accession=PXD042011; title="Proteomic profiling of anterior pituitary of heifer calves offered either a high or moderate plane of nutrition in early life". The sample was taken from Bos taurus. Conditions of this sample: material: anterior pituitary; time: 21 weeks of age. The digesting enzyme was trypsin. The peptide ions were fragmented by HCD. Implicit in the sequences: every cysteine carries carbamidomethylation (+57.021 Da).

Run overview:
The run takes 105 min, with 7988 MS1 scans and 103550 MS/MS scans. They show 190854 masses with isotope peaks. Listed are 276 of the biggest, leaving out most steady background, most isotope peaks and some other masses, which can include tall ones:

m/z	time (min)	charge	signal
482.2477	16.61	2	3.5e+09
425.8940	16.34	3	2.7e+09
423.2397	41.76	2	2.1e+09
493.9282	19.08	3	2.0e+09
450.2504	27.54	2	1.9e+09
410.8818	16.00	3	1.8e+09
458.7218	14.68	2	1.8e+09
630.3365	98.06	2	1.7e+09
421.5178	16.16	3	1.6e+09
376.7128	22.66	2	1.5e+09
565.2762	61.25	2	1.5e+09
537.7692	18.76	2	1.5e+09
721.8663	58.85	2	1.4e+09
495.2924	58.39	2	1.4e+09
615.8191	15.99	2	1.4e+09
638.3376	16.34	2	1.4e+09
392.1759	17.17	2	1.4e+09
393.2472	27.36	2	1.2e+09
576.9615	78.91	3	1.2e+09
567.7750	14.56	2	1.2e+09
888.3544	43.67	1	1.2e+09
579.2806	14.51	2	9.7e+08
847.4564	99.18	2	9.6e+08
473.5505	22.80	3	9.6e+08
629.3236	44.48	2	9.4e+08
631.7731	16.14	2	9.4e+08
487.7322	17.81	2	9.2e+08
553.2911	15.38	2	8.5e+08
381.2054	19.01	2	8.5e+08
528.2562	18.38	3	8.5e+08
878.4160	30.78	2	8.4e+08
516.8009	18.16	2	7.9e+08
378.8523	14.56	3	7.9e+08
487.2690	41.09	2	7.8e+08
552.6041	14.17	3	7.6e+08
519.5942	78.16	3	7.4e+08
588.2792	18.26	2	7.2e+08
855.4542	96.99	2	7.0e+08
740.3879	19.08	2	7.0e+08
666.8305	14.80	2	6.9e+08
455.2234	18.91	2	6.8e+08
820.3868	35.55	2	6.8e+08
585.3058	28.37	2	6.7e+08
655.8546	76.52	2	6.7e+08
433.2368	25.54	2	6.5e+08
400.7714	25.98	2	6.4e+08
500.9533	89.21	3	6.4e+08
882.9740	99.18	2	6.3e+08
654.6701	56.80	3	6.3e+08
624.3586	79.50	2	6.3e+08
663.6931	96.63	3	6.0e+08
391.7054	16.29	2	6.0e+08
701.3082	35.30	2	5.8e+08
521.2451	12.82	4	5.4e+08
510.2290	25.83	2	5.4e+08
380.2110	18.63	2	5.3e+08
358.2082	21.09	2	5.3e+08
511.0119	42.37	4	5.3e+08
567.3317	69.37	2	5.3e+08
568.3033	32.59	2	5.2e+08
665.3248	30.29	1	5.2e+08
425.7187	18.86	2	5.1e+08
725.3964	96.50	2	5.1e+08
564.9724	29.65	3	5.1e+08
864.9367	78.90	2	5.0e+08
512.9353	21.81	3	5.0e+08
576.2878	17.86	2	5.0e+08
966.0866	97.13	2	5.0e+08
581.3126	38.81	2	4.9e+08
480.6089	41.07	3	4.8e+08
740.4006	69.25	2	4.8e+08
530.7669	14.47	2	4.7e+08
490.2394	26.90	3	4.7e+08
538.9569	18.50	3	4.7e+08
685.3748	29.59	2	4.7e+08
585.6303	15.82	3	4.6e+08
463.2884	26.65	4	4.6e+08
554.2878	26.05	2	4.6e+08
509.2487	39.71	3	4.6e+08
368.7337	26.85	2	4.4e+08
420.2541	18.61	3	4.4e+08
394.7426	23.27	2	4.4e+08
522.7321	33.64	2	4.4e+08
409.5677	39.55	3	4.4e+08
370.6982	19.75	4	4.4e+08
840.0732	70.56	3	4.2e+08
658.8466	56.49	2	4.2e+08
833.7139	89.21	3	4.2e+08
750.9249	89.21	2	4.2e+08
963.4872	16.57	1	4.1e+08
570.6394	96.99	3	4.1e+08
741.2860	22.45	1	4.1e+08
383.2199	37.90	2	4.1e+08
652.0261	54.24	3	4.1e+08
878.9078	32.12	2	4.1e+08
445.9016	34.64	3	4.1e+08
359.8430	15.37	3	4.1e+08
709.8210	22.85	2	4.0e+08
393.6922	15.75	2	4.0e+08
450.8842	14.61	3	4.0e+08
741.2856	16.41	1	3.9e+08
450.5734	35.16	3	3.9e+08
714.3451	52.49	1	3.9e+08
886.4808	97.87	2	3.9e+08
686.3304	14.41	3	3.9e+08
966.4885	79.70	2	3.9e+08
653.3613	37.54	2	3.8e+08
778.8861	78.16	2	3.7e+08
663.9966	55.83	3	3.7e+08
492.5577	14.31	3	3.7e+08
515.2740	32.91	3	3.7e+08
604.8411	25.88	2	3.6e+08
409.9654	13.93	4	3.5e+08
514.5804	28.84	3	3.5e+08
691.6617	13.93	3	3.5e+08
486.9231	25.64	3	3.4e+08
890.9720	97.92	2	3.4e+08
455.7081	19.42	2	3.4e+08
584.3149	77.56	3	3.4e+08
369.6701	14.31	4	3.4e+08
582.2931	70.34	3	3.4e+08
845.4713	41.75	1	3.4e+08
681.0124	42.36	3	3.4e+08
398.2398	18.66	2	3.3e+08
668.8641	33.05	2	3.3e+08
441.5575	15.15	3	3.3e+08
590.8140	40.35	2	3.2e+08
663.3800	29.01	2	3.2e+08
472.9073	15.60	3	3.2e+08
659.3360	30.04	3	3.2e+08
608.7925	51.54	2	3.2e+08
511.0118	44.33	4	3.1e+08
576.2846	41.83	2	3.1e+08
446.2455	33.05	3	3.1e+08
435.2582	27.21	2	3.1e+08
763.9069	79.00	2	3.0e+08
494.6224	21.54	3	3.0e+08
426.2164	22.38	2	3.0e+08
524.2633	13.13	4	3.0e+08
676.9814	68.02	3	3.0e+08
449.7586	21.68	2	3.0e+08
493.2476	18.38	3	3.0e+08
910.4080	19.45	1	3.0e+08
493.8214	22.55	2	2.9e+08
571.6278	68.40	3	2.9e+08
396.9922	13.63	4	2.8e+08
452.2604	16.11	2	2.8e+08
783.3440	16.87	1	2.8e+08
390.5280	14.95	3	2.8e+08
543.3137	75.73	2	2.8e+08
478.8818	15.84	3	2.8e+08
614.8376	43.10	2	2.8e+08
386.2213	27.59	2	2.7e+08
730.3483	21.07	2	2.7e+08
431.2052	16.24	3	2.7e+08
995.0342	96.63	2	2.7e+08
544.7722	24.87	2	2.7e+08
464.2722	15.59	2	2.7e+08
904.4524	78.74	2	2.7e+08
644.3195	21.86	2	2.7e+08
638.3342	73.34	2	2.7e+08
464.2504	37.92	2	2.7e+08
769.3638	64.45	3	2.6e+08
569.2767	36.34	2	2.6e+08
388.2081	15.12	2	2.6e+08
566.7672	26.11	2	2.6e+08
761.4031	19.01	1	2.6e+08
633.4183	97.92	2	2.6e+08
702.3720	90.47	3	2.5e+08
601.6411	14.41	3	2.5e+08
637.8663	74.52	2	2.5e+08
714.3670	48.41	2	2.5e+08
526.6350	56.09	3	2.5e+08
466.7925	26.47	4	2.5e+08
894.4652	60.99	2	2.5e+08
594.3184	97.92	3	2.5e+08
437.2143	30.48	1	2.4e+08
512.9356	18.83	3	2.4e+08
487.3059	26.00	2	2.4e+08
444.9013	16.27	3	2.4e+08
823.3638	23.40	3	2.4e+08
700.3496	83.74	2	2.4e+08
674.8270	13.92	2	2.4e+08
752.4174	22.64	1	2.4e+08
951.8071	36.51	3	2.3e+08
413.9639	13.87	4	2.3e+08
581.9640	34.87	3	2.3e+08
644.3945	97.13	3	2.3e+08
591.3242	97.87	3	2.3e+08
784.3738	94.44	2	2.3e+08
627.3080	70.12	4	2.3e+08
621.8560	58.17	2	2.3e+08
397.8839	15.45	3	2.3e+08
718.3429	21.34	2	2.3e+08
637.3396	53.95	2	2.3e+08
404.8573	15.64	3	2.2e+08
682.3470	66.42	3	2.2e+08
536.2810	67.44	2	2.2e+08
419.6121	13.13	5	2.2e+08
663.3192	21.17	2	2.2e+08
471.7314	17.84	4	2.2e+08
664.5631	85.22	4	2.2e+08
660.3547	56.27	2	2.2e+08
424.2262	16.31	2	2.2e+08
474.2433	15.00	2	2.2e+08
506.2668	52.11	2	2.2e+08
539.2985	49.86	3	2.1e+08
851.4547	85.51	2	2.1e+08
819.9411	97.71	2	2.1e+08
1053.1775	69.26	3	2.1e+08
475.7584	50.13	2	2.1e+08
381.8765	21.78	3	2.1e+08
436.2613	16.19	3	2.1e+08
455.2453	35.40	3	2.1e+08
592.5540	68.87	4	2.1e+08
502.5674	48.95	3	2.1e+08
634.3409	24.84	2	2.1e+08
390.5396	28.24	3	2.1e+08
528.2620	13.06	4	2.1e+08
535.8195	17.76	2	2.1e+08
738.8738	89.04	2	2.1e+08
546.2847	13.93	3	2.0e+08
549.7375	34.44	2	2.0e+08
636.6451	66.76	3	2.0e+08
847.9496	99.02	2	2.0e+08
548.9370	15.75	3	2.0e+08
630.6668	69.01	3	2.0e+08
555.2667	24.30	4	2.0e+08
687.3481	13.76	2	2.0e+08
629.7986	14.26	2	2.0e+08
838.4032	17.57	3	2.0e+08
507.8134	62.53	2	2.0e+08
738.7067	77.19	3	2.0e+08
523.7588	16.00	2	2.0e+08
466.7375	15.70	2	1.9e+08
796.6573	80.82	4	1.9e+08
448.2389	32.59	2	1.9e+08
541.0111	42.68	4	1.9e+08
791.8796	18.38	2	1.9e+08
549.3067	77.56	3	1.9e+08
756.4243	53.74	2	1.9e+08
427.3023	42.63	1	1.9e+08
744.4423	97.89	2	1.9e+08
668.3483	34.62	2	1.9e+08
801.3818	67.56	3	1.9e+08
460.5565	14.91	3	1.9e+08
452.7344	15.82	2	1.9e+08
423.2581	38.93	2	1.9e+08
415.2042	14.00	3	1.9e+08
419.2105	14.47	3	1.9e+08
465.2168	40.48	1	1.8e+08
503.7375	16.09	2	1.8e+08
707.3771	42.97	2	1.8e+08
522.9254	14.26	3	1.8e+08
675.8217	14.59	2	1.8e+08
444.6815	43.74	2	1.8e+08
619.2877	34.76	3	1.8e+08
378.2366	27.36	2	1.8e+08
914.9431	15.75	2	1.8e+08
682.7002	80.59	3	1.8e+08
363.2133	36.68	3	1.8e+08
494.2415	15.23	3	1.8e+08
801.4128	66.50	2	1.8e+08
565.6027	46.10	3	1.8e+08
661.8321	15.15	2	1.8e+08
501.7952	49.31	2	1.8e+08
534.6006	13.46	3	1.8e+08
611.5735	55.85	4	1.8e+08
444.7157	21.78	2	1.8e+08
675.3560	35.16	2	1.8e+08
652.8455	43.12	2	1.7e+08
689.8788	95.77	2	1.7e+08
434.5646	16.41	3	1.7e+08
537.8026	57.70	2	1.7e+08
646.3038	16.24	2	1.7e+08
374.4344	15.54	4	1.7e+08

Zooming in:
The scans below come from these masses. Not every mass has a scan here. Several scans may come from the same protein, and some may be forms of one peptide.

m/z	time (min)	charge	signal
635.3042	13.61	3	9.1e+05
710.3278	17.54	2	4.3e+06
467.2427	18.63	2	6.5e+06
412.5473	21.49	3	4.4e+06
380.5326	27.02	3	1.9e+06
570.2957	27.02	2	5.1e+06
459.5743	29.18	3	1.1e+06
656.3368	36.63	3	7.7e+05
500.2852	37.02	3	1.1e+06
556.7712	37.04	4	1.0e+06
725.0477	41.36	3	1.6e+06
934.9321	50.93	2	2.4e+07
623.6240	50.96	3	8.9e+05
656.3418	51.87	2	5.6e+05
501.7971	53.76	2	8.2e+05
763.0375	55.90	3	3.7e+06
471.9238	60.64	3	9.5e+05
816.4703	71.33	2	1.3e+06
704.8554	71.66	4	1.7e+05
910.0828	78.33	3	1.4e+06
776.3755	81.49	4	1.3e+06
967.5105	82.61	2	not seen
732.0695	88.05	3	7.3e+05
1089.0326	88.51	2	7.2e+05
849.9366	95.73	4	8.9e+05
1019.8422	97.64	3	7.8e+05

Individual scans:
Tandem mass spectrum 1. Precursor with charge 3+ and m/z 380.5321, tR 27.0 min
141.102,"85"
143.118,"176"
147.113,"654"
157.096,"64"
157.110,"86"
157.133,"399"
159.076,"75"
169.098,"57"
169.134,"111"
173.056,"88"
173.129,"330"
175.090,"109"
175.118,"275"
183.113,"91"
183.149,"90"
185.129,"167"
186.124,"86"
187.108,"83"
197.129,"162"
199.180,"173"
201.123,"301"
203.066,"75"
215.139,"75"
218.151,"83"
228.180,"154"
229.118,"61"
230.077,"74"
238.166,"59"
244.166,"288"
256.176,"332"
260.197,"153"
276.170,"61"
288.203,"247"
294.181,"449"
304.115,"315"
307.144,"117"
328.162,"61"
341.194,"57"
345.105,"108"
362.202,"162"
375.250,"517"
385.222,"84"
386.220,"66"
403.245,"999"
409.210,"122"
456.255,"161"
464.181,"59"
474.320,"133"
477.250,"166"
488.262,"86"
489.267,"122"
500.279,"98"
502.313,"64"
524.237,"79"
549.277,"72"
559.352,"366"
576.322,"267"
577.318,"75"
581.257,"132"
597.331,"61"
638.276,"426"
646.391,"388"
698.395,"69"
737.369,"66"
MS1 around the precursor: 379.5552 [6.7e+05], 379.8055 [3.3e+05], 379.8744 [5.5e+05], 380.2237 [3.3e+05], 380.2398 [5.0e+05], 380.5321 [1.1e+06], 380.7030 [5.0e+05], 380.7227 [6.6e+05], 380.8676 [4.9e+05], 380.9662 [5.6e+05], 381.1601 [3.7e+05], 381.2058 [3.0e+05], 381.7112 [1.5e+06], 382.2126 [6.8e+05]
Peak identities: b3 (403.245); y1 (147.113); a3 (375.250); y2 (294.181); y6 (638.276); b2 (256.176); a2 (228.180); a4 (474.320); y5 (581.257); y3 (409.210); GGDD internal (345.105); y4 (524.237); GGD internal (230.077); b3-NH3 (386.220); b4 (502.313); y2-H2O (276.170); b2-H2O (238.166)
Candidate peptides:
- RVFVGGDDFK (confidence 0.99)
From: Inositol-3-phosphate synthase 1 (ISYNA1, Q2NL29)

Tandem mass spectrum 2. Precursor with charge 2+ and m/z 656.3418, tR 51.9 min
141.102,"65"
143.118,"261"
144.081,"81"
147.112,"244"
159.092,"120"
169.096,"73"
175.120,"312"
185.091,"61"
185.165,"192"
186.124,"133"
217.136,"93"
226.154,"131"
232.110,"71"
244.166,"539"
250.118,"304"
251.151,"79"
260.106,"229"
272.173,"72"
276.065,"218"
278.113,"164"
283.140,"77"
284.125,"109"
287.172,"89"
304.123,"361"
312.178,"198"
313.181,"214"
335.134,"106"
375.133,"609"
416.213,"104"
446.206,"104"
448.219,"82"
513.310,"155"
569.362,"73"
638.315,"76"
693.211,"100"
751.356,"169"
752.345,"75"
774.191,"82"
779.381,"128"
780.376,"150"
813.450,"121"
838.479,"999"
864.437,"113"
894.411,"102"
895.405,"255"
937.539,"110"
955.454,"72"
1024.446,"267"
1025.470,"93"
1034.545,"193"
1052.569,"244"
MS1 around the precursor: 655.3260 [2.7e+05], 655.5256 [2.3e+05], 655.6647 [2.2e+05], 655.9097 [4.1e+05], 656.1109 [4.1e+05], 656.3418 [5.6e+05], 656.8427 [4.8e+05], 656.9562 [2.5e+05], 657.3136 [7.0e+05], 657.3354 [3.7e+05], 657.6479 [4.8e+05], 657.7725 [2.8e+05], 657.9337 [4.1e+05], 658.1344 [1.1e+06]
Peak identities: y7 (838.479); b3 (375.133); y1 (175.120); y9 (1052.569); b2 (260.106); y9-H2O (1034.545); y4 (513.310); y8 (937.539); y2 (272.173); a2 (232.110)
Candidate peptides:
- VCDVPLDQLPR (confidence 0.99)
From: Bisphosphoglycerate mutase (BPGM, Q3T014)

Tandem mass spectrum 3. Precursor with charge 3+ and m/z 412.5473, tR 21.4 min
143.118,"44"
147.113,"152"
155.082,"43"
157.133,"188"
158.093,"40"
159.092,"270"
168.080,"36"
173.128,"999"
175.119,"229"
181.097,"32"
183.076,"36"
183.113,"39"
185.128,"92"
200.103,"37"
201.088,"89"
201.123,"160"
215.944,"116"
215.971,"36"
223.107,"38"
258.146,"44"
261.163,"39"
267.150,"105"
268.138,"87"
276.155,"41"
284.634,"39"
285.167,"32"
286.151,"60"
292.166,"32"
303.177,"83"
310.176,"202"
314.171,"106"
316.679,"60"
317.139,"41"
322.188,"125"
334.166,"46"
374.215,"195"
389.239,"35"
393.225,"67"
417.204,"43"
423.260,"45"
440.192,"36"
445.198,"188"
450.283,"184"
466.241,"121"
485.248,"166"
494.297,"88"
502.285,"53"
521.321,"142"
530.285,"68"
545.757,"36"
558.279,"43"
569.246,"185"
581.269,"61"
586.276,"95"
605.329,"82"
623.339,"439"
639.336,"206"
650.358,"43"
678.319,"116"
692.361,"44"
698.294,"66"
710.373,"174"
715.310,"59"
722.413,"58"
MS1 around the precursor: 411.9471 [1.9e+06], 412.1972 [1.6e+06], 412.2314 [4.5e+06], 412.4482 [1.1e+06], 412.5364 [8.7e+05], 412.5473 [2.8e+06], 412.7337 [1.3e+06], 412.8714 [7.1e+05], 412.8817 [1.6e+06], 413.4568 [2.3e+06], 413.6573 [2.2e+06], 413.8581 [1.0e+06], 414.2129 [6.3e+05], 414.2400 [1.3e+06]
Peak identities: immonium W (159.092); b4-NH3 (569.246); y3 (450.283); y1 (147.113); y4 (521.321); b4 (586.276); b2-NH3 (268.138); b5-NH3 (698.294); y5-H2O 2+ (316.679); b5 (715.310); y5 (650.358); y4 2+ (261.163); b4-H2O 2+ (284.634); b2 (285.167)
Candidate peptides:
- QRWDEAFRK (confidence 0.99)
From: DNA repair nuclease/redox regulator APEX1 (APEX1, P23196)
Likely co-fragmented peptide: RCQLPDGSFR/3 at m/z 412.54, with y1 (175.119); b2 (317.139); y2 (322.188); b3 (445.198); y4 (466.241); b4 (558.279); y5 (581.269); y6 (678.319)

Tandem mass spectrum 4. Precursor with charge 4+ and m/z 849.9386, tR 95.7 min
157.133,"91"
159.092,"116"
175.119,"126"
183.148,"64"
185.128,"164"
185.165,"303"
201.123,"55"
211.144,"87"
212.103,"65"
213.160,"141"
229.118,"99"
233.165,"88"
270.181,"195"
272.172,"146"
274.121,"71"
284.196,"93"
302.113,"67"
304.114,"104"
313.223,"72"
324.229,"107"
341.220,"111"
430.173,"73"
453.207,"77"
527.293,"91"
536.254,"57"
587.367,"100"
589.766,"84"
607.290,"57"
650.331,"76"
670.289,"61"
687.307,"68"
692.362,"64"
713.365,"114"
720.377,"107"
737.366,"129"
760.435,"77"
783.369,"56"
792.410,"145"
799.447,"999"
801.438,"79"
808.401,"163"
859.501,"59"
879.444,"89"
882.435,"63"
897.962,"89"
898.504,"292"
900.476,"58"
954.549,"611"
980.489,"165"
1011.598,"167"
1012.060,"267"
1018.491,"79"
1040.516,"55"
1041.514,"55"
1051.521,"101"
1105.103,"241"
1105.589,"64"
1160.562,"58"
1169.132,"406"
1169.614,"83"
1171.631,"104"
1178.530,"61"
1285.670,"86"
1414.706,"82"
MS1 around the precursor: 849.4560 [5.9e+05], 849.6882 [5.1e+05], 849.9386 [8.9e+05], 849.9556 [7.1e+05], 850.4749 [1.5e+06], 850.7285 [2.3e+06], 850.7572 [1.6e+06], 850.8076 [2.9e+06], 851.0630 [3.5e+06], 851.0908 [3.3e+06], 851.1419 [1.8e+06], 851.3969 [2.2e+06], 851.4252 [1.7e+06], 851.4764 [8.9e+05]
Peak identities: y14 2+ (792.410); immonium W (159.092); y16 2+ (897.962); b10 2+ (589.766); b9 (1018.491); b8 2+ (453.207); b10 (1178.530); y9 (1160.562)
Candidate peptides:
- HSTVHVDELCPLIVPNPGVAVIHDYADWIK as its M+2 isotope (confidence 0.50)
- none of these (confidence 0.50)
From: Nuclear pore complex protein Nup98-Nup96 (NUP98, E1BCV4), if the peptide is right

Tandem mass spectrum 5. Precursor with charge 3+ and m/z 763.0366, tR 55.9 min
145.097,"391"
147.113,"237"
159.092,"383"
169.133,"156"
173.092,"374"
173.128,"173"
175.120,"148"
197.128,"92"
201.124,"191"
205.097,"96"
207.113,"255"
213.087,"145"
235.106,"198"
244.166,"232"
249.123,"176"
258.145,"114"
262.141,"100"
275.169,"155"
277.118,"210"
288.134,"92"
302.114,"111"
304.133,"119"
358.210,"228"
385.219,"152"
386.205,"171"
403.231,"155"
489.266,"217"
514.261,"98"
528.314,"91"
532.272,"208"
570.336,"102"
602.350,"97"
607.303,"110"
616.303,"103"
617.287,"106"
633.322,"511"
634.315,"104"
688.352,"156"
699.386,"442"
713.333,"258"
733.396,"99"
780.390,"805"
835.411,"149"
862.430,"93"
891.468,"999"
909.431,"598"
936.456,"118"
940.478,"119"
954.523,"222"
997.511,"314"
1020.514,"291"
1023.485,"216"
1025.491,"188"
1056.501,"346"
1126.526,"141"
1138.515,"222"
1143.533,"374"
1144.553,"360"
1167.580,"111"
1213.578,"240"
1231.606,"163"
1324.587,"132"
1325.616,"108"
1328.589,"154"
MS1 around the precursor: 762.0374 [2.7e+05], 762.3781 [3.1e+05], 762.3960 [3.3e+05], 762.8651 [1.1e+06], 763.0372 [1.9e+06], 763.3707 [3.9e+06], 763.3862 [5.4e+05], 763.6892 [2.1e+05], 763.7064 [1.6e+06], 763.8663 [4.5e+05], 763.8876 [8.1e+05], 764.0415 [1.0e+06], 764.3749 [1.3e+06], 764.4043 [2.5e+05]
Peak identities: y6 (780.390); y7 (909.431); y5 (633.322); b6 (699.386); a2 (145.097); b2 (173.092); y9 (1143.533); y8 (1056.501); b10 (997.511); FS-CO internal (207.113); y1 (147.113); FE internal (277.118); y4 (532.272); FS internal (235.106); FT internal (249.123); y3-NH3 (386.205); b12 (1231.606); y3 (403.231); y2 (275.169); y3-H2O (385.219); b9 (940.478); y2-NH3 (258.145); b12-H2O 2+ (607.303); b12 2+ (616.303); b5 (570.336); y4-H2O (514.261); GF internal (205.097)
Candidate peptides:
- TALQREPGSGFSFEFTEQQK (confidence 0.99)
From: Medium-chain specific acyl-CoA dehydrogenase, mitochondrial (ACADM, Q3SZB4)

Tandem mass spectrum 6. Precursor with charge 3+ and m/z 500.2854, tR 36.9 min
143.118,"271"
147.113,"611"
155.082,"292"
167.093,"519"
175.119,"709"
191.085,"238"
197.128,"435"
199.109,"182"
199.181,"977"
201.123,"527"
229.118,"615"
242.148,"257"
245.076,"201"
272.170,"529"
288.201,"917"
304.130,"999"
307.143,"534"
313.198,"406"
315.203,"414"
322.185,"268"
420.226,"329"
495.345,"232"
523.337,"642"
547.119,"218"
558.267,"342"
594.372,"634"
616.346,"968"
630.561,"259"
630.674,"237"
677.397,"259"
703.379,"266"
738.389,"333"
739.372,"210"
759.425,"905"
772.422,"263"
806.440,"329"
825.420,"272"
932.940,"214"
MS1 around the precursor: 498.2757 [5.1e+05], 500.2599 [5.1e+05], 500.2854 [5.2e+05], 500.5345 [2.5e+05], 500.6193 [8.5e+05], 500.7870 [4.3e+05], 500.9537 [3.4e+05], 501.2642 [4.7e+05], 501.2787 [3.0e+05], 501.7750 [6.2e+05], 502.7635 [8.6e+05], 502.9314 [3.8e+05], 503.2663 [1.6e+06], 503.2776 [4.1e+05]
Peak identities: y5 (616.346); b5 (523.337); b6 (594.372); y1 (147.113); y2 (307.143); b3 (313.198); y3 (420.226); y6 (703.379)
Candidate peptides:
- RVGPLATTSPVLCK (confidence 0.99)
From: Inositol-3-phosphate synthase 1 (ISYNA1, Q2NL29)

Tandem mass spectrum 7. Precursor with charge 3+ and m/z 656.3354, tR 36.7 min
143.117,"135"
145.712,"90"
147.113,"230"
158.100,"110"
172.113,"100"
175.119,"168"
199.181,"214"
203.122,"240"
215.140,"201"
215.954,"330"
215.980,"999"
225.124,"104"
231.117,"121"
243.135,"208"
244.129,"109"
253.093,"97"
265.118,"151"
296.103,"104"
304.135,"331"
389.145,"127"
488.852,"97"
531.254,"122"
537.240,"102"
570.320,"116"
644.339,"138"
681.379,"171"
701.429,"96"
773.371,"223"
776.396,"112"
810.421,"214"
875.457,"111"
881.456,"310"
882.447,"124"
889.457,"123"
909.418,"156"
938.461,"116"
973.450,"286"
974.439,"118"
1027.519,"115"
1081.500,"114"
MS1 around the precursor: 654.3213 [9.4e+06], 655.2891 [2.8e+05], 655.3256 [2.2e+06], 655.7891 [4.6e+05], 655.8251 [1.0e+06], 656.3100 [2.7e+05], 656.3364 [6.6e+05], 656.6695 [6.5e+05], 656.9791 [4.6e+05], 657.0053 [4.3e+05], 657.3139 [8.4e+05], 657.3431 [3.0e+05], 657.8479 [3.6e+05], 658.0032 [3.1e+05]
Peak identities: y7 (881.456); b9 (973.450); b7 (773.371); y6 (810.421); y5 (681.379); y1 (175.119); b6 (644.339); b5 (531.254)
Candidate peptides:
- GRTSELEAELAEQQHLR (confidence 0.99)
From: Huntingtin-interacting protein 1 (HIP1, F1MWF0)

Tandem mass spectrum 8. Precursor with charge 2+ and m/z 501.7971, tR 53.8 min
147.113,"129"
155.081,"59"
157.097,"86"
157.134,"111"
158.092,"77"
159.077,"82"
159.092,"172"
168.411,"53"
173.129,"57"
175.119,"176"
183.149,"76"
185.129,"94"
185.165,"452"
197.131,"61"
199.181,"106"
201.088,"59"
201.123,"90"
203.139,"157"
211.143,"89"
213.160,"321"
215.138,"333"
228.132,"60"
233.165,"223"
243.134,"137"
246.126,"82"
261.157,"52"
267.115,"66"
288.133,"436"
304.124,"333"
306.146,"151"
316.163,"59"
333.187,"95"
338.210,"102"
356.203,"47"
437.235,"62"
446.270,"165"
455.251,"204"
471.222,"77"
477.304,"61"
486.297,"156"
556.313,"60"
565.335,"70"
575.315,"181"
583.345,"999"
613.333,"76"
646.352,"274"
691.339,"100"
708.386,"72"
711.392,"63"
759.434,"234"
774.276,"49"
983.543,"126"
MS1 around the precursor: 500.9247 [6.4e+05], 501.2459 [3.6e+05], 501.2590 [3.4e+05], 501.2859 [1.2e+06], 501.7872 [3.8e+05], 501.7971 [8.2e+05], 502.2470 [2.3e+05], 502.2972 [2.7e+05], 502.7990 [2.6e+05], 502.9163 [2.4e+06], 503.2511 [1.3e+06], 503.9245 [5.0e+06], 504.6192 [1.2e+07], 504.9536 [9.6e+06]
Peak identities: no ion series assigned
Candidate peptides: no peptide assigned
Some peaks fit a peptide that may have been co-isolated: EILAELTGR/2 at m/z 501.29, with y1 (175.119); b2 (243.134); y3 (333.187); y4 (446.270); y5 (575.315); y6 (646.352); y7 (759.434)

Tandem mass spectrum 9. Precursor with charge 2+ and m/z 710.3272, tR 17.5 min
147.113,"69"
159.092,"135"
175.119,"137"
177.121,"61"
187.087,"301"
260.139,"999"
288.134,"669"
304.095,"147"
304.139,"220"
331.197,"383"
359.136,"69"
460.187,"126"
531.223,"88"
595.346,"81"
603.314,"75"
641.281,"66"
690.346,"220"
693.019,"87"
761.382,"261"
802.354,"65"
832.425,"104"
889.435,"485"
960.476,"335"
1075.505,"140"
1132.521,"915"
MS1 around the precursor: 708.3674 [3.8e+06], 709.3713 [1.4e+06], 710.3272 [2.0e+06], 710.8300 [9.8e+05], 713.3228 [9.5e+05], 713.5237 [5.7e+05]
Peak identities: a2 (260.139); y14 (1132.521); b2 (288.134); y11 (889.435); y3 (331.197); y12 (960.476); y9 (761.382); y8 (690.346); y13 (1075.505); immonium W (159.092); b4 (460.187); y10 (832.425); b5 (531.223); y7 (603.314); WGD internal (359.136); y1 (147.113); b7-H2O (641.281)
Candidate peptides:
- TWGDAGAASGGGTPSK (confidence 0.99)
From: a variant or close relative of cAMP-dependent protein kinase type II-beta regulatory subunit (PRKAR2B, P31322)

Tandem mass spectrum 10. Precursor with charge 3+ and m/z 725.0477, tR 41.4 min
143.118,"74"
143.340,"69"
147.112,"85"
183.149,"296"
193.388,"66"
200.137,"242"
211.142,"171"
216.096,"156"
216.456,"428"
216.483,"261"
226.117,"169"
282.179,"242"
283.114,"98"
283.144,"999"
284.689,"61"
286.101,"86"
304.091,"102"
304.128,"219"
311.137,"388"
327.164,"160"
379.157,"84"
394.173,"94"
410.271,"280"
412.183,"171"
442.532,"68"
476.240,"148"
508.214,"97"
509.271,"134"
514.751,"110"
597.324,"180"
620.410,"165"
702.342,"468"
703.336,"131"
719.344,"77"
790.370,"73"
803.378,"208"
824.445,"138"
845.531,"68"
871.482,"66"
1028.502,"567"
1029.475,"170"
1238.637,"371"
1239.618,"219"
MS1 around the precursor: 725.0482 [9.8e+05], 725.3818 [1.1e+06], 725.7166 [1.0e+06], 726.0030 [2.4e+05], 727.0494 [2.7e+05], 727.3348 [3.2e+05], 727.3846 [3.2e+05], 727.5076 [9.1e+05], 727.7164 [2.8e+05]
Peak identities: a2 (283.144); y10 (1028.502); y7 (702.342); b2 (311.137); y12 (1238.637); PI-CO internal (183.149); PIAK internal (410.271); AK internal (200.137); PIA internal (282.179); y8 (803.378); b3 (412.183); PI internal (211.142); PQ internal (226.117); PIAKPI internal (620.410); PQT internal (327.164); TN internal (216.096); y5 (476.240); y16 2+ (824.445); y10 2+ (514.751); b4-H2O (508.214); b3-H2O (394.173); y1 (147.112); YTN internal (379.157); b6-NH3 (719.344); b7-NH3 (790.370)
Candidate peptides:
- FYTNPIAKPIPQTPESAGNK (confidence 0.90)
From: Nuclear pore complex protein Nup98-Nup96 (NUP98, E1BCV4)

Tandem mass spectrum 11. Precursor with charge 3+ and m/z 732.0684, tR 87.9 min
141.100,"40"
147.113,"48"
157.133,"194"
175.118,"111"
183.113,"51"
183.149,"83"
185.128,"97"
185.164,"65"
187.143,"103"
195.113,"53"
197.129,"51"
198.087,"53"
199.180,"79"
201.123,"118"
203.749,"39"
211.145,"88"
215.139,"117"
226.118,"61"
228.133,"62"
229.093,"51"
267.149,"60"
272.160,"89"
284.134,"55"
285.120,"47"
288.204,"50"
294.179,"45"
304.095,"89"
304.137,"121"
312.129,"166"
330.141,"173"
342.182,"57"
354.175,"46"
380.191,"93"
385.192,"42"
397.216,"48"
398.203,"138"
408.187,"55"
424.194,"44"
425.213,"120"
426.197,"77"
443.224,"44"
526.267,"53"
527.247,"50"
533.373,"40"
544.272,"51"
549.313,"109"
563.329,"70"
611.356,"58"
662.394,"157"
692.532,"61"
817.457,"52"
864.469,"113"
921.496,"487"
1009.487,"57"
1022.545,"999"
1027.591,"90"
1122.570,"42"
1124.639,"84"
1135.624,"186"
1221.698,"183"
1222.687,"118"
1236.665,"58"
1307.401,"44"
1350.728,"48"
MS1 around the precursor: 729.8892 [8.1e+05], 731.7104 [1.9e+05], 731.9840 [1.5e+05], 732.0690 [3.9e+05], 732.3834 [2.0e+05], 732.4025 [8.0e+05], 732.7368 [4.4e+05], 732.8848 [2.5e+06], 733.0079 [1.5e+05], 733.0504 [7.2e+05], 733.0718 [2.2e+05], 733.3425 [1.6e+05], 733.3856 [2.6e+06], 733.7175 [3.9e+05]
Peak identities: a2 (157.133); y11 (1221.698); b2 (185.128); y9 (1027.591); b3 (272.160); y10 (1124.639); y11 2+ (611.356); y7 (817.457); y12 (1350.728); y1 (147.113); y2 (294.179); b4-H2O (385.192)
Candidate peptides:
- ALSMTLVQEPPPLSTVVHFK (confidence 0.90)
From: Tensin 3 (TNS3, A0A3Q1MGZ2)
Likely co-fragmented peptide: GGNTLTGMALNFIR/2 at m/z 732.89, with y1 (175.118); b3 (229.093); y2 (288.204); b4 (330.141); b5 (443.224); b6 (544.272); y4 (549.313); y5 (662.394); y7 (864.469); y8 (921.496); y9 (1022.545); y10 (1135.624)

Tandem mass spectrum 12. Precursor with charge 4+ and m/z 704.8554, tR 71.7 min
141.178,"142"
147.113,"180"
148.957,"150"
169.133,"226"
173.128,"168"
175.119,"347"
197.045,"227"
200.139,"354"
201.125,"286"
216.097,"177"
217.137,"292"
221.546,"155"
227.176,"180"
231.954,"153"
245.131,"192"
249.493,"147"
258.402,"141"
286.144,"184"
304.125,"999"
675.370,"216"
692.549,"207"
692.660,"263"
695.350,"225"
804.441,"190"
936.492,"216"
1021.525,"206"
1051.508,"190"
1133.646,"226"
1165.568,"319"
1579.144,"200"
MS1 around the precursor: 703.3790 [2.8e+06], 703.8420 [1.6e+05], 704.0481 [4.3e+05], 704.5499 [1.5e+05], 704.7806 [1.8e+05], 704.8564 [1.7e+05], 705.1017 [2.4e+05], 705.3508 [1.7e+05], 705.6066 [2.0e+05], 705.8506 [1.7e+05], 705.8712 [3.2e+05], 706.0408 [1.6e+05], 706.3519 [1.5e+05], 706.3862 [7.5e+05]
Peak identities: no ion series assigned
Candidate peptides: unidentified

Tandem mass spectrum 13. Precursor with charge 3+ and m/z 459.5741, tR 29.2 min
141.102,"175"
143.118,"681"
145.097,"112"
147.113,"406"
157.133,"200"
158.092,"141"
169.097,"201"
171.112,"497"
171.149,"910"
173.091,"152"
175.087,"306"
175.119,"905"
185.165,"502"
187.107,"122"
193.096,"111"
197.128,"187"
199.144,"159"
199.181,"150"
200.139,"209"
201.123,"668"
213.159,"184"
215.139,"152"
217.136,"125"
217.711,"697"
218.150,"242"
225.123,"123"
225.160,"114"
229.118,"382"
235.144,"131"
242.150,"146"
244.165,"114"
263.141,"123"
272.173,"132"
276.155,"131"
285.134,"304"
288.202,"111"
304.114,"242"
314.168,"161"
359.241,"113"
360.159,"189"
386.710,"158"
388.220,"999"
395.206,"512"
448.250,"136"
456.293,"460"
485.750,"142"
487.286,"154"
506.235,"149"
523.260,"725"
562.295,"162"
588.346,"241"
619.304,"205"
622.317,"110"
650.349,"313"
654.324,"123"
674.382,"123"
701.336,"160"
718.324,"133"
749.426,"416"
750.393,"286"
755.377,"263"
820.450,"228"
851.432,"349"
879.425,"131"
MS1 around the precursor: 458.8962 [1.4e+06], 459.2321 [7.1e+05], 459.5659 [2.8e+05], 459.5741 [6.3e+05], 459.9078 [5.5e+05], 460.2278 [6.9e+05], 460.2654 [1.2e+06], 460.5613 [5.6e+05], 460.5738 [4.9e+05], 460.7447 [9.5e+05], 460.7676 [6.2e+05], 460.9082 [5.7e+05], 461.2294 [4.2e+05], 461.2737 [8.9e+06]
Peak identities: y1 (175.119); y4 (523.260); y3 (395.206); y8 (851.432); y7 (750.393); b7 (755.377); b5 2+ (314.168); y4-NH3 (506.235); b2 (242.150); y9-H2O 2+ (485.750); y1-NH3 (158.092); b2-NH3 (225.123)
Candidate peptides:
- LQFHTGAVQGYR (confidence 0.99)
From: Tensin 3 (TNS3, A0A3Q1MGZ2)

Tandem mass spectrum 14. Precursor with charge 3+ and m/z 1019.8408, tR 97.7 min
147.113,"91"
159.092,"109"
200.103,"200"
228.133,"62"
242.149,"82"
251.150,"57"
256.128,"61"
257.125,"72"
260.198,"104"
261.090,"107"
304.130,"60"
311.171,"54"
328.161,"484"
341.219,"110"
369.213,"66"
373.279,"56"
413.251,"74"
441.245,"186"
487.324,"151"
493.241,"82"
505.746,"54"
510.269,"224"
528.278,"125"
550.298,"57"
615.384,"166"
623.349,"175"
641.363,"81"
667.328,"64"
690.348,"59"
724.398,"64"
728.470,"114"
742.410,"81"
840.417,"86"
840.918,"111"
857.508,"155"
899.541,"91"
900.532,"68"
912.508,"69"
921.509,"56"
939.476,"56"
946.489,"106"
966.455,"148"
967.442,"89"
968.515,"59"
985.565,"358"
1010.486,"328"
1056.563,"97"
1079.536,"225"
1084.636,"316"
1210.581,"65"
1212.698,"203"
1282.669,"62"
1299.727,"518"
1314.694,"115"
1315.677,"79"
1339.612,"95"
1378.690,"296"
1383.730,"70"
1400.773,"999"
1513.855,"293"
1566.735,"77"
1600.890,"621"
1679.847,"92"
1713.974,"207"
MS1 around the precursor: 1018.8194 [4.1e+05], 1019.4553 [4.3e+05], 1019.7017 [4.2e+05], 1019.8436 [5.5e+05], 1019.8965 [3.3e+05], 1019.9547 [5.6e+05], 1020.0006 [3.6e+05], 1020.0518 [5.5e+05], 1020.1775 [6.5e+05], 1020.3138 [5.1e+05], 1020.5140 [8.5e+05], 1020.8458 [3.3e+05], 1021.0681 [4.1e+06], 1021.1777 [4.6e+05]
Peak identities: y8 (1010.486); y12 (1378.690); b10 (1079.536); b9 (966.455); y12-CH4SO (1314.694); b15 2+ isotope (840.918); y8-CH4SO (946.489); b12 (1339.612); b15 (1679.847); y1 (147.113); b15 2+ (840.417); b14 (1566.735); b11 (1210.581); y5 (667.328); b5 (550.298); b2 (251.150); b17 2+ (939.476); y8 2+ (505.746)
Candidate peptides:
- HLEGLSEEAIMELNLPTGIPM[+15.9949]VYELDK (confidence 0.90)
From: Phosphoglycerate mutase 1 (PGAM1, Q3SZ62)

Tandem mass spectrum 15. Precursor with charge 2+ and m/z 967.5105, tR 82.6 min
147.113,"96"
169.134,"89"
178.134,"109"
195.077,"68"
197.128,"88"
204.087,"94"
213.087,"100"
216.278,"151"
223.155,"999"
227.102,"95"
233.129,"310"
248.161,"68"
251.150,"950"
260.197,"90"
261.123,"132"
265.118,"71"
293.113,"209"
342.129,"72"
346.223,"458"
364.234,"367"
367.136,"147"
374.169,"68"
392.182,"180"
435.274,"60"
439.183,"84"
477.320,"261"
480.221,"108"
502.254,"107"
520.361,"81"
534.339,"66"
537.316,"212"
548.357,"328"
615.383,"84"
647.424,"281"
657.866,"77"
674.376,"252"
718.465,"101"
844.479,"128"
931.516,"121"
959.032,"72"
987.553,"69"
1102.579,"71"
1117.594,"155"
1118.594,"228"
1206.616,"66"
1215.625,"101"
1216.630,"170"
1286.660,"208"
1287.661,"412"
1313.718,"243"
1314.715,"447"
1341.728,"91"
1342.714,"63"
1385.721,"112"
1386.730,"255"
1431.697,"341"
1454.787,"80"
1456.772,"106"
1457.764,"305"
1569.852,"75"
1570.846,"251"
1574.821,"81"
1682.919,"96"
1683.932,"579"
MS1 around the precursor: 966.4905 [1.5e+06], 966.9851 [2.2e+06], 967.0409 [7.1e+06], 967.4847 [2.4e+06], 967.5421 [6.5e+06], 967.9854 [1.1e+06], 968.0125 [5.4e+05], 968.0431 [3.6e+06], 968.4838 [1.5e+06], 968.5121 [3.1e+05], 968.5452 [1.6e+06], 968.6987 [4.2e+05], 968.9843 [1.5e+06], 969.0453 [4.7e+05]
Peak identities: y1 (147.113); y2 (260.197); y5 (615.383); y13 (1569.852)
Candidate peptides:
- NIHLWDPENSLLQNLK (confidence 0.75)
- none of these (confidence 0.25)
From: E3 ubiquitin-protein ligase FANCL (FANCL, A0AAF6DM42), if the peptide is right
Likely co-fragmented peptide: HILLAVANDEELNQLLK/2 at m/z 967.04, with b2 (251.150); b3 (364.234); b4 (477.320); b5 (548.357); b6 (647.424); b7 (718.465); y10 (1215.625); y11 (1286.660); y12 (1385.721); y13 (1456.772)

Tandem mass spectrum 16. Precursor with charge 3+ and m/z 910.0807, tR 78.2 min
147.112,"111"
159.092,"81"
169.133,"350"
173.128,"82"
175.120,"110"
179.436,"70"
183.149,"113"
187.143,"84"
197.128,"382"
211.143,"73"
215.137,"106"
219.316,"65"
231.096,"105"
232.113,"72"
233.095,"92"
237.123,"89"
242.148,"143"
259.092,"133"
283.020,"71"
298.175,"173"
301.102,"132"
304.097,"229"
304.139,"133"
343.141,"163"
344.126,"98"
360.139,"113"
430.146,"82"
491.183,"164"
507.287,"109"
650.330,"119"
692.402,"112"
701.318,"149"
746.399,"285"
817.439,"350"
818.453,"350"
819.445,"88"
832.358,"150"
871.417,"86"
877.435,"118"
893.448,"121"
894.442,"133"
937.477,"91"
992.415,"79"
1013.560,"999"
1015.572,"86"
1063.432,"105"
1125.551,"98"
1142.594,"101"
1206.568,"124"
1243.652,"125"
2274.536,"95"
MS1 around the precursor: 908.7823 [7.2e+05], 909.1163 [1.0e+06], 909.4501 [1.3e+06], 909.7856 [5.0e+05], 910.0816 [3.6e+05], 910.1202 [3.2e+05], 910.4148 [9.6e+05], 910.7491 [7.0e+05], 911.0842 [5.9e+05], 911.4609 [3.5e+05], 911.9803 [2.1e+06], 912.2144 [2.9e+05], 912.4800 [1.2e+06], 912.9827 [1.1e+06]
Peak identities: y11 (1013.560); y9 (817.439); y8 (746.399); b4 (491.183); b7 (832.358); b6 (701.318); AGI internal (242.148); y13 (1243.652); TEE internal (360.139); y1 (147.112); y11 2+ (507.287); b9 (1063.432); y12 (1142.594); b3-H2O (344.126); b2 (233.095)
Candidate peptides:
- MTEEPLMCAYCVTEPVAGSDVAGIK (confidence 0.90)
From: Medium-chain specific acyl-CoA dehydrogenase, mitochondrial (ACADM, Q3SZB4)

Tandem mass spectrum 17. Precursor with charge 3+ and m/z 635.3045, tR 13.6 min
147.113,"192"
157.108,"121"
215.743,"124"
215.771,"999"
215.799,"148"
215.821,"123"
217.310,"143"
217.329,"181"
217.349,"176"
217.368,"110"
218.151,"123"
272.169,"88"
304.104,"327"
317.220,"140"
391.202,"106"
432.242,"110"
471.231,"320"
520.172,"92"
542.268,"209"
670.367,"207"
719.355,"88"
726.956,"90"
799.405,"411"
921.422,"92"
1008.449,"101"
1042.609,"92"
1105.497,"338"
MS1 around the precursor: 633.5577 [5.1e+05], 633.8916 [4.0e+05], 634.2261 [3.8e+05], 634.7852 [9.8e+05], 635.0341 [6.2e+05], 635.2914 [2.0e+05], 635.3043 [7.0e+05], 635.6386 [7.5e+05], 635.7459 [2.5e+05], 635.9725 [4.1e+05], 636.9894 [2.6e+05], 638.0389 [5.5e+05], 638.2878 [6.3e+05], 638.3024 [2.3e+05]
Peak identities: b8 (799.405); y11 (1105.497); b5 (471.231); b6 (542.268); b7 (670.367); y1 (147.113); y3 (317.220); y2 (218.151); y4 (432.242); b8-H2O 2+ (391.202); y10 (1008.449); y9 (921.422); y7 (719.355)
Candidate peptides:
- RAAGDAKEPSSDSAEDVAK (confidence 0.99)
From: protein-histidine N-methyltransferase (SETD3, F6R2J7)

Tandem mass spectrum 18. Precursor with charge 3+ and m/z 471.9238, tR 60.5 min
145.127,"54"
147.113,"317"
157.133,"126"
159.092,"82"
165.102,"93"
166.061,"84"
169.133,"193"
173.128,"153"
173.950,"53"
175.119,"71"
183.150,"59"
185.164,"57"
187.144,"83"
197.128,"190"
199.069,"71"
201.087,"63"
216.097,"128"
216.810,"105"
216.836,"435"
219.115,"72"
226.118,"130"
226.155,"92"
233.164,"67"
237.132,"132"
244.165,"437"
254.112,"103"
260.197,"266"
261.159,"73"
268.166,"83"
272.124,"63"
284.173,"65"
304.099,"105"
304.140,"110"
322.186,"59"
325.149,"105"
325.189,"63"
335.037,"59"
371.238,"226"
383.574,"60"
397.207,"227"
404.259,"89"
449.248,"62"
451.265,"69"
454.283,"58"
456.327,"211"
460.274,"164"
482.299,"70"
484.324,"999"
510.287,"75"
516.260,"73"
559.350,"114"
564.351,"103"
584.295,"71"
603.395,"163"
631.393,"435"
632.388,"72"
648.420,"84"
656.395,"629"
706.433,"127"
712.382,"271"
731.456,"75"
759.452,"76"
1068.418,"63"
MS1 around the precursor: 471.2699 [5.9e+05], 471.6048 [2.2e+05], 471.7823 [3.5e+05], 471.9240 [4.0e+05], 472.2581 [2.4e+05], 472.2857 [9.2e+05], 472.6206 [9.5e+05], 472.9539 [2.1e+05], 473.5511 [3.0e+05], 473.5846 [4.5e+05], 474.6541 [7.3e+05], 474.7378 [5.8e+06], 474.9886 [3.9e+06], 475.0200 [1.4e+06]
Peak identities: y1 (147.113); y6 (712.382); b4-H2O (325.149); b3-H2O (254.112); y4 (516.260); y2 (284.173); b3 (272.124); b2 (201.087)
Candidate peptides:
- EAAAFLVPVMTHK (confidence 0.75)
- none of these (confidence 0.25)
From: Collagen type XV alpha 1 chain (COL15A1, F1MUC5), if the peptide is right

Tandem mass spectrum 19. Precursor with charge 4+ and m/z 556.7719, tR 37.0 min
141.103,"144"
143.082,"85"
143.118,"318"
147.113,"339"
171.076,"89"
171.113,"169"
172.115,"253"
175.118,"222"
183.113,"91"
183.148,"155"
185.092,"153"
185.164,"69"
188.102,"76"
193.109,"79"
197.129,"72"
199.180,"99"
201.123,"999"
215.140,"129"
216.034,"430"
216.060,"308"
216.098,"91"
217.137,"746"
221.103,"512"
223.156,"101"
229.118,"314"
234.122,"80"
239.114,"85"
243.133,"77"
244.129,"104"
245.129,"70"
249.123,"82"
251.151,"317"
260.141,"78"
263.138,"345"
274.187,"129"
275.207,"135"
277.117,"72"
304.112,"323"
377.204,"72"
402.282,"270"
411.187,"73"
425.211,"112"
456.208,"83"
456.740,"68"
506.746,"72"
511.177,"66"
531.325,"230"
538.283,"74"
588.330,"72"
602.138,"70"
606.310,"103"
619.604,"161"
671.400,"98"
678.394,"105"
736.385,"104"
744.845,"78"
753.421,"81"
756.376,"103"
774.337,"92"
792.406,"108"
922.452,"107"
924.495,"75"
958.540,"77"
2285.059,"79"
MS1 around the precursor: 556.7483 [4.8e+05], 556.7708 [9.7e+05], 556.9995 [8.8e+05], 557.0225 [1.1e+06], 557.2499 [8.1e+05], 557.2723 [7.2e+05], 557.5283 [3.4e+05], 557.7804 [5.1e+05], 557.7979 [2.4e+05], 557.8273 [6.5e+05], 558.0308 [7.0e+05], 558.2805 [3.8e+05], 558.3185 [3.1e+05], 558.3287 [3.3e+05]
Peak identities: a2 (201.123); y1 (147.113); b2 (229.118); y3 (402.282); y4 (531.325); y7 (922.452); y5 (678.394); y12 2+ (744.845); DHEE internal (511.177)
Candidate peptides:
- DLIHTGVANDHEEDFEVRK (confidence 0.90)
From: Transportin-3 (TNPO3, A5D7C4)

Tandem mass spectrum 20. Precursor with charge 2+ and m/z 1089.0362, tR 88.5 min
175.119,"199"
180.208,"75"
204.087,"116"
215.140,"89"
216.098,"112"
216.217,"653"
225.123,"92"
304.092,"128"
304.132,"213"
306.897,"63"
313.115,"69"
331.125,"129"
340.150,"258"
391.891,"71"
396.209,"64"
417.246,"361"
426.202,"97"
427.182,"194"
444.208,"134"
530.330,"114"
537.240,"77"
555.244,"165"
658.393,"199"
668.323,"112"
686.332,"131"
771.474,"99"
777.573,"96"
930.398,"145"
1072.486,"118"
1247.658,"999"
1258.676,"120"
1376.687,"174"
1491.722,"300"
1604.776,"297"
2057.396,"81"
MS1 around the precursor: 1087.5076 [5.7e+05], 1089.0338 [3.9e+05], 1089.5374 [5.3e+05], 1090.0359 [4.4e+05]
Peak identities: y10 (1247.658); y3 (417.246); y12 (1491.722); b3-H2O (340.150); y1 (175.119); y5 (658.393); b4-H2O (427.182); y11 (1376.687); b5-H2O (555.244); b8 (930.398); LDSQ internal (444.208); b6 (686.332); DSQ internal (331.125); y4 (530.330); SQ internal (216.098); b6-H2O (668.323); y6 (771.474); b2-H2O (225.123); a2 (215.140); DSQ-H2O internal (313.115)
Candidate peptides:
- ELDSQLDEPSEYIQILER (confidence 0.90)
From: Nuclear pore complex protein Nup98-Nup96 (NUP98, E1BCV4)

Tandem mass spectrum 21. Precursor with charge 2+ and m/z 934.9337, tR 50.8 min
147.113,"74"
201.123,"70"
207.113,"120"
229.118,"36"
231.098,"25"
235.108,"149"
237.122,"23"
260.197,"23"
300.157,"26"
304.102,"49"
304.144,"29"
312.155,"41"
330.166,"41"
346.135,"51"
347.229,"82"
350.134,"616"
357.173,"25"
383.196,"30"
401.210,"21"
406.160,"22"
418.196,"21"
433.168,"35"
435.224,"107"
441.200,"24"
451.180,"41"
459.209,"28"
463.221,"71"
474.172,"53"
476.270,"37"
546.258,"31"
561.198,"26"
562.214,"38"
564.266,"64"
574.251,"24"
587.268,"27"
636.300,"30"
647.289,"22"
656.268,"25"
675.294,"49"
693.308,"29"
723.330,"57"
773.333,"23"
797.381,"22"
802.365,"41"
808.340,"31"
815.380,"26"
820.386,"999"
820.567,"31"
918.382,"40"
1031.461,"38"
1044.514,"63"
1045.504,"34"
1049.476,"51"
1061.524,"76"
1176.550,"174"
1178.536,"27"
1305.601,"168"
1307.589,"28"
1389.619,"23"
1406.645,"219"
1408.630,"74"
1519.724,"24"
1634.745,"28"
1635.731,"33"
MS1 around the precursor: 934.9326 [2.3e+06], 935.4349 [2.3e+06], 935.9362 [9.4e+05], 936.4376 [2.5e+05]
Peak identities: y7 (820.386); b3 (350.134); y12 (1406.645); y10 (1176.550); y11 (1305.601); b2 (235.108); a2 (207.113); a4 (435.224); y3 (347.229); y9 (1061.524); y1 (147.113); b4 (463.221); SL internal (201.123); b5 (564.266); y9-NH3 (1044.514); y6 (723.330); b9 (1049.476); b6-H2O (675.294); DLT-H2O internal (312.155); DLT internal (330.166); b8-H2O (918.382); b9-H2O (1031.461); y4 (476.270); DL internal (229.118); b5-H2O (546.258); b7 (808.340); y5 (636.300); b6 (693.308); DLTE internal (459.209); y14 (1634.745); PSCES internal (561.198); ADL internal (300.157); TE internal (231.098); y13 (1519.724); y12-NH3 (1389.619); y2 (260.197)
Candidate peptides:
- YADLTEDQLPSCESLK (confidence 0.99)
From: Phosphoglycerate mutase 1 (PGAM1, Q3SZ62)

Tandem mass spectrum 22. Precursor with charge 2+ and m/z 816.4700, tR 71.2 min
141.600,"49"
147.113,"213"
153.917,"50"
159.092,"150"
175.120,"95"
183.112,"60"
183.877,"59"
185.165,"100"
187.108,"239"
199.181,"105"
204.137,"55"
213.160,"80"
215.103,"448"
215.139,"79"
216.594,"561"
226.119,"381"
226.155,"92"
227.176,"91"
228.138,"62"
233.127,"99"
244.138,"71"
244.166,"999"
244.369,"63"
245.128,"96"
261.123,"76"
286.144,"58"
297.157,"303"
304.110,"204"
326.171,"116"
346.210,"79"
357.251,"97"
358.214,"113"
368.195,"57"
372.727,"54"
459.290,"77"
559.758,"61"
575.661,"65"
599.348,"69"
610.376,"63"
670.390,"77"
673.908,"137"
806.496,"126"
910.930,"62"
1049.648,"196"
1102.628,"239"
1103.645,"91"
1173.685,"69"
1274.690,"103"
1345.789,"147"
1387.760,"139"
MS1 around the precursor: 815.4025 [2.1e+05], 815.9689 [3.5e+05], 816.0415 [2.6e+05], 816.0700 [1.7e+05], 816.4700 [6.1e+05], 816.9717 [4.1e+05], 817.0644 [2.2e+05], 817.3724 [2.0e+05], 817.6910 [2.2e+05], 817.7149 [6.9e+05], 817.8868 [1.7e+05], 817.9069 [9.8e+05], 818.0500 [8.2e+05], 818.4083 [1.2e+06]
Peak identities: no ion series assigned
Candidate peptides: unknown

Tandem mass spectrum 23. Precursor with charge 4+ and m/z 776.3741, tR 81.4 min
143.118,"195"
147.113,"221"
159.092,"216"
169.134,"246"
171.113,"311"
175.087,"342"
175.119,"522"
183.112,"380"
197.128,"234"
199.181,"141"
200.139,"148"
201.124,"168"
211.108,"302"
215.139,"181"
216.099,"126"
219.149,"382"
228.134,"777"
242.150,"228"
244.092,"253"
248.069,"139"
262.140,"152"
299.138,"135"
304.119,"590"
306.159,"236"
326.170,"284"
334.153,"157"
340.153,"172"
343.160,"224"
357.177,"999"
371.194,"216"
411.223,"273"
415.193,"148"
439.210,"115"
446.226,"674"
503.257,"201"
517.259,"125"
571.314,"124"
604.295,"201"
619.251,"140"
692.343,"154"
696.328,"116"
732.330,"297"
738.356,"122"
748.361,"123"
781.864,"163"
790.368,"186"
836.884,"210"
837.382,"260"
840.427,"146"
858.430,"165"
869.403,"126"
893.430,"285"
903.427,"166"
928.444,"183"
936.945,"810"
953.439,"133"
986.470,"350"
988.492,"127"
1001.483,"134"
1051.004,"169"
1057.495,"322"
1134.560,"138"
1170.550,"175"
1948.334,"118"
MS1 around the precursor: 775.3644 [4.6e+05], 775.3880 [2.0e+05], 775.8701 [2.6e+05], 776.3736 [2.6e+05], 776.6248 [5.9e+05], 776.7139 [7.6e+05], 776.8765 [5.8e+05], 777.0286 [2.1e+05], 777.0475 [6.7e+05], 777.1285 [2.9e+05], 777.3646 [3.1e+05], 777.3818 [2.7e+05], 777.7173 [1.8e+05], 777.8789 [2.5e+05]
Peak identities: y4 (446.226); y3 2+ (175.087); b9 (1057.495); b6 (732.330); PVE internal (326.170); SAPS internal (343.160); y1 (147.113); ELQ internal (371.194); immonium W (159.092); y6 (604.295); y7 (790.368); b8 (928.444); y14 2+ (781.864); y2 (262.140); b7 2+ (415.193); b5 (619.251); b2 (248.069); y8 (953.439); y5 (517.259); y13 2+ (738.356)
Candidate peptides:
- CSENKLPVELQELSGLSHQYWSAPSDK (confidence 0.99)
From: DNA repair nuclease/redox regulator APEX1 (APEX1, P23196)

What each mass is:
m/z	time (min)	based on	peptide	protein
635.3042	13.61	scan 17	RAAGDAKEPSSDSAEDVAK	SETD3
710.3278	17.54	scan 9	TWGDAGAASGGGTPSK	a variant or close relative of PRKAR2B
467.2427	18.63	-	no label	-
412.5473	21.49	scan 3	QRWDEAFRK	APEX1
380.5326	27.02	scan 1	RVFVGGDDFK	ISYNA1
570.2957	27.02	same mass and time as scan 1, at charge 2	RVFVGGDDFK	ISYNA1
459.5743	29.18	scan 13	LQFHTGAVQGYR	TNS3
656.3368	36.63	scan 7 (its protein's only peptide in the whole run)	GRTSELEAELAEQQHLR	HIP1 (rests on one peptide)
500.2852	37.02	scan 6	RVGPLATTSPVLCK	ISYNA1
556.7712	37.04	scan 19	DLIHTGVANDHEEDFEVRK	TNPO3
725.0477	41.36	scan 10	FYTNPIAKPIPQTPESAGNK	NUP98
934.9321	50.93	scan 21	YADLTEDQLPSCESLK	PGAM1
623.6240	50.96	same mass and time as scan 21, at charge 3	YADLTEDQLPSCESLK	PGAM1
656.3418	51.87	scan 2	VCDVPLDQLPR	BPGM
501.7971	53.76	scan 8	no label	-
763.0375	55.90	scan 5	TALQREPGSGFSFEFTEQQK	ACADM
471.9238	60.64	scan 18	EAAAFLVPVMTHK (uncertain)	COL15A1, if the peptide is right
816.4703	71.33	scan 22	no label	-
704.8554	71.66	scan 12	no label	-
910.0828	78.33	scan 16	MTEEPLMCAYCVTEPVAGSDVAGIK	ACADM
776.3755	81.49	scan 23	CSENKLPVELQELSGLSHQYWSAPSDK	APEX1
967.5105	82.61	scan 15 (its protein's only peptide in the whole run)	NIHLWDPENSLLQNLK (uncertain)	FANCL, if the peptide is right (rests on one peptide)
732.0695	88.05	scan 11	ALSMTLVQEPPPLSTVVHFK	TNS3
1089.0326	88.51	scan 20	ELDSQLDEPSEYIQILER	NUP98
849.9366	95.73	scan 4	HSTVHVDELCPLIVPNPGVAVIHDYADWIK as its M+2 isotope (only a guess)	NUP98, if the peptide is right
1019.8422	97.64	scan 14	HLEGLSEEAIMELNLPTGIPM[+15.9949]VYELDK	PGAM1

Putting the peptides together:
- Scans 1 and 6: 2 peptides of Inositol-3-phosphate synthase 1 (ISYNA1, Q2NL29). These scans cover residues 296-305 and 515-528 of its 557 residues.
- Scans 3 and 23: 2 peptides of DNA repair nuclease/redox regulator APEX1 (APEX1, P23196). These scans cover residues 99-125 and 186-194 of its 318 residues.
- Scans 5 and 16: 2 peptides of Medium-chain specific acyl-CoA dehydrogenase, mitochondrial (ACADM, Q3SZB4). These scans cover residues 27-46 and 149-173 of its 421 residues.
- Scans 10 and 20: 2 peptides of Nuclear pore complex protein Nup98-Nup96 (NUP98, E1BCV4). These scans cover residues 640-659 and 1267-1284 of its 1799 residues. Scan 4 may belong here too.
- Scans 11 and 13: 2 peptides of Tensin 3 (TNS3, A0A3Q1MGZ2). These scans cover residues 491-502 and 1556-1575 of its 1668 residues.
- Scans 14 and 21: 2 peptides of Phosphoglycerate mutase 1 (PGAM1, Q3SZ62). These scans cover residues 142-157 and 196-222 of its 254 residues.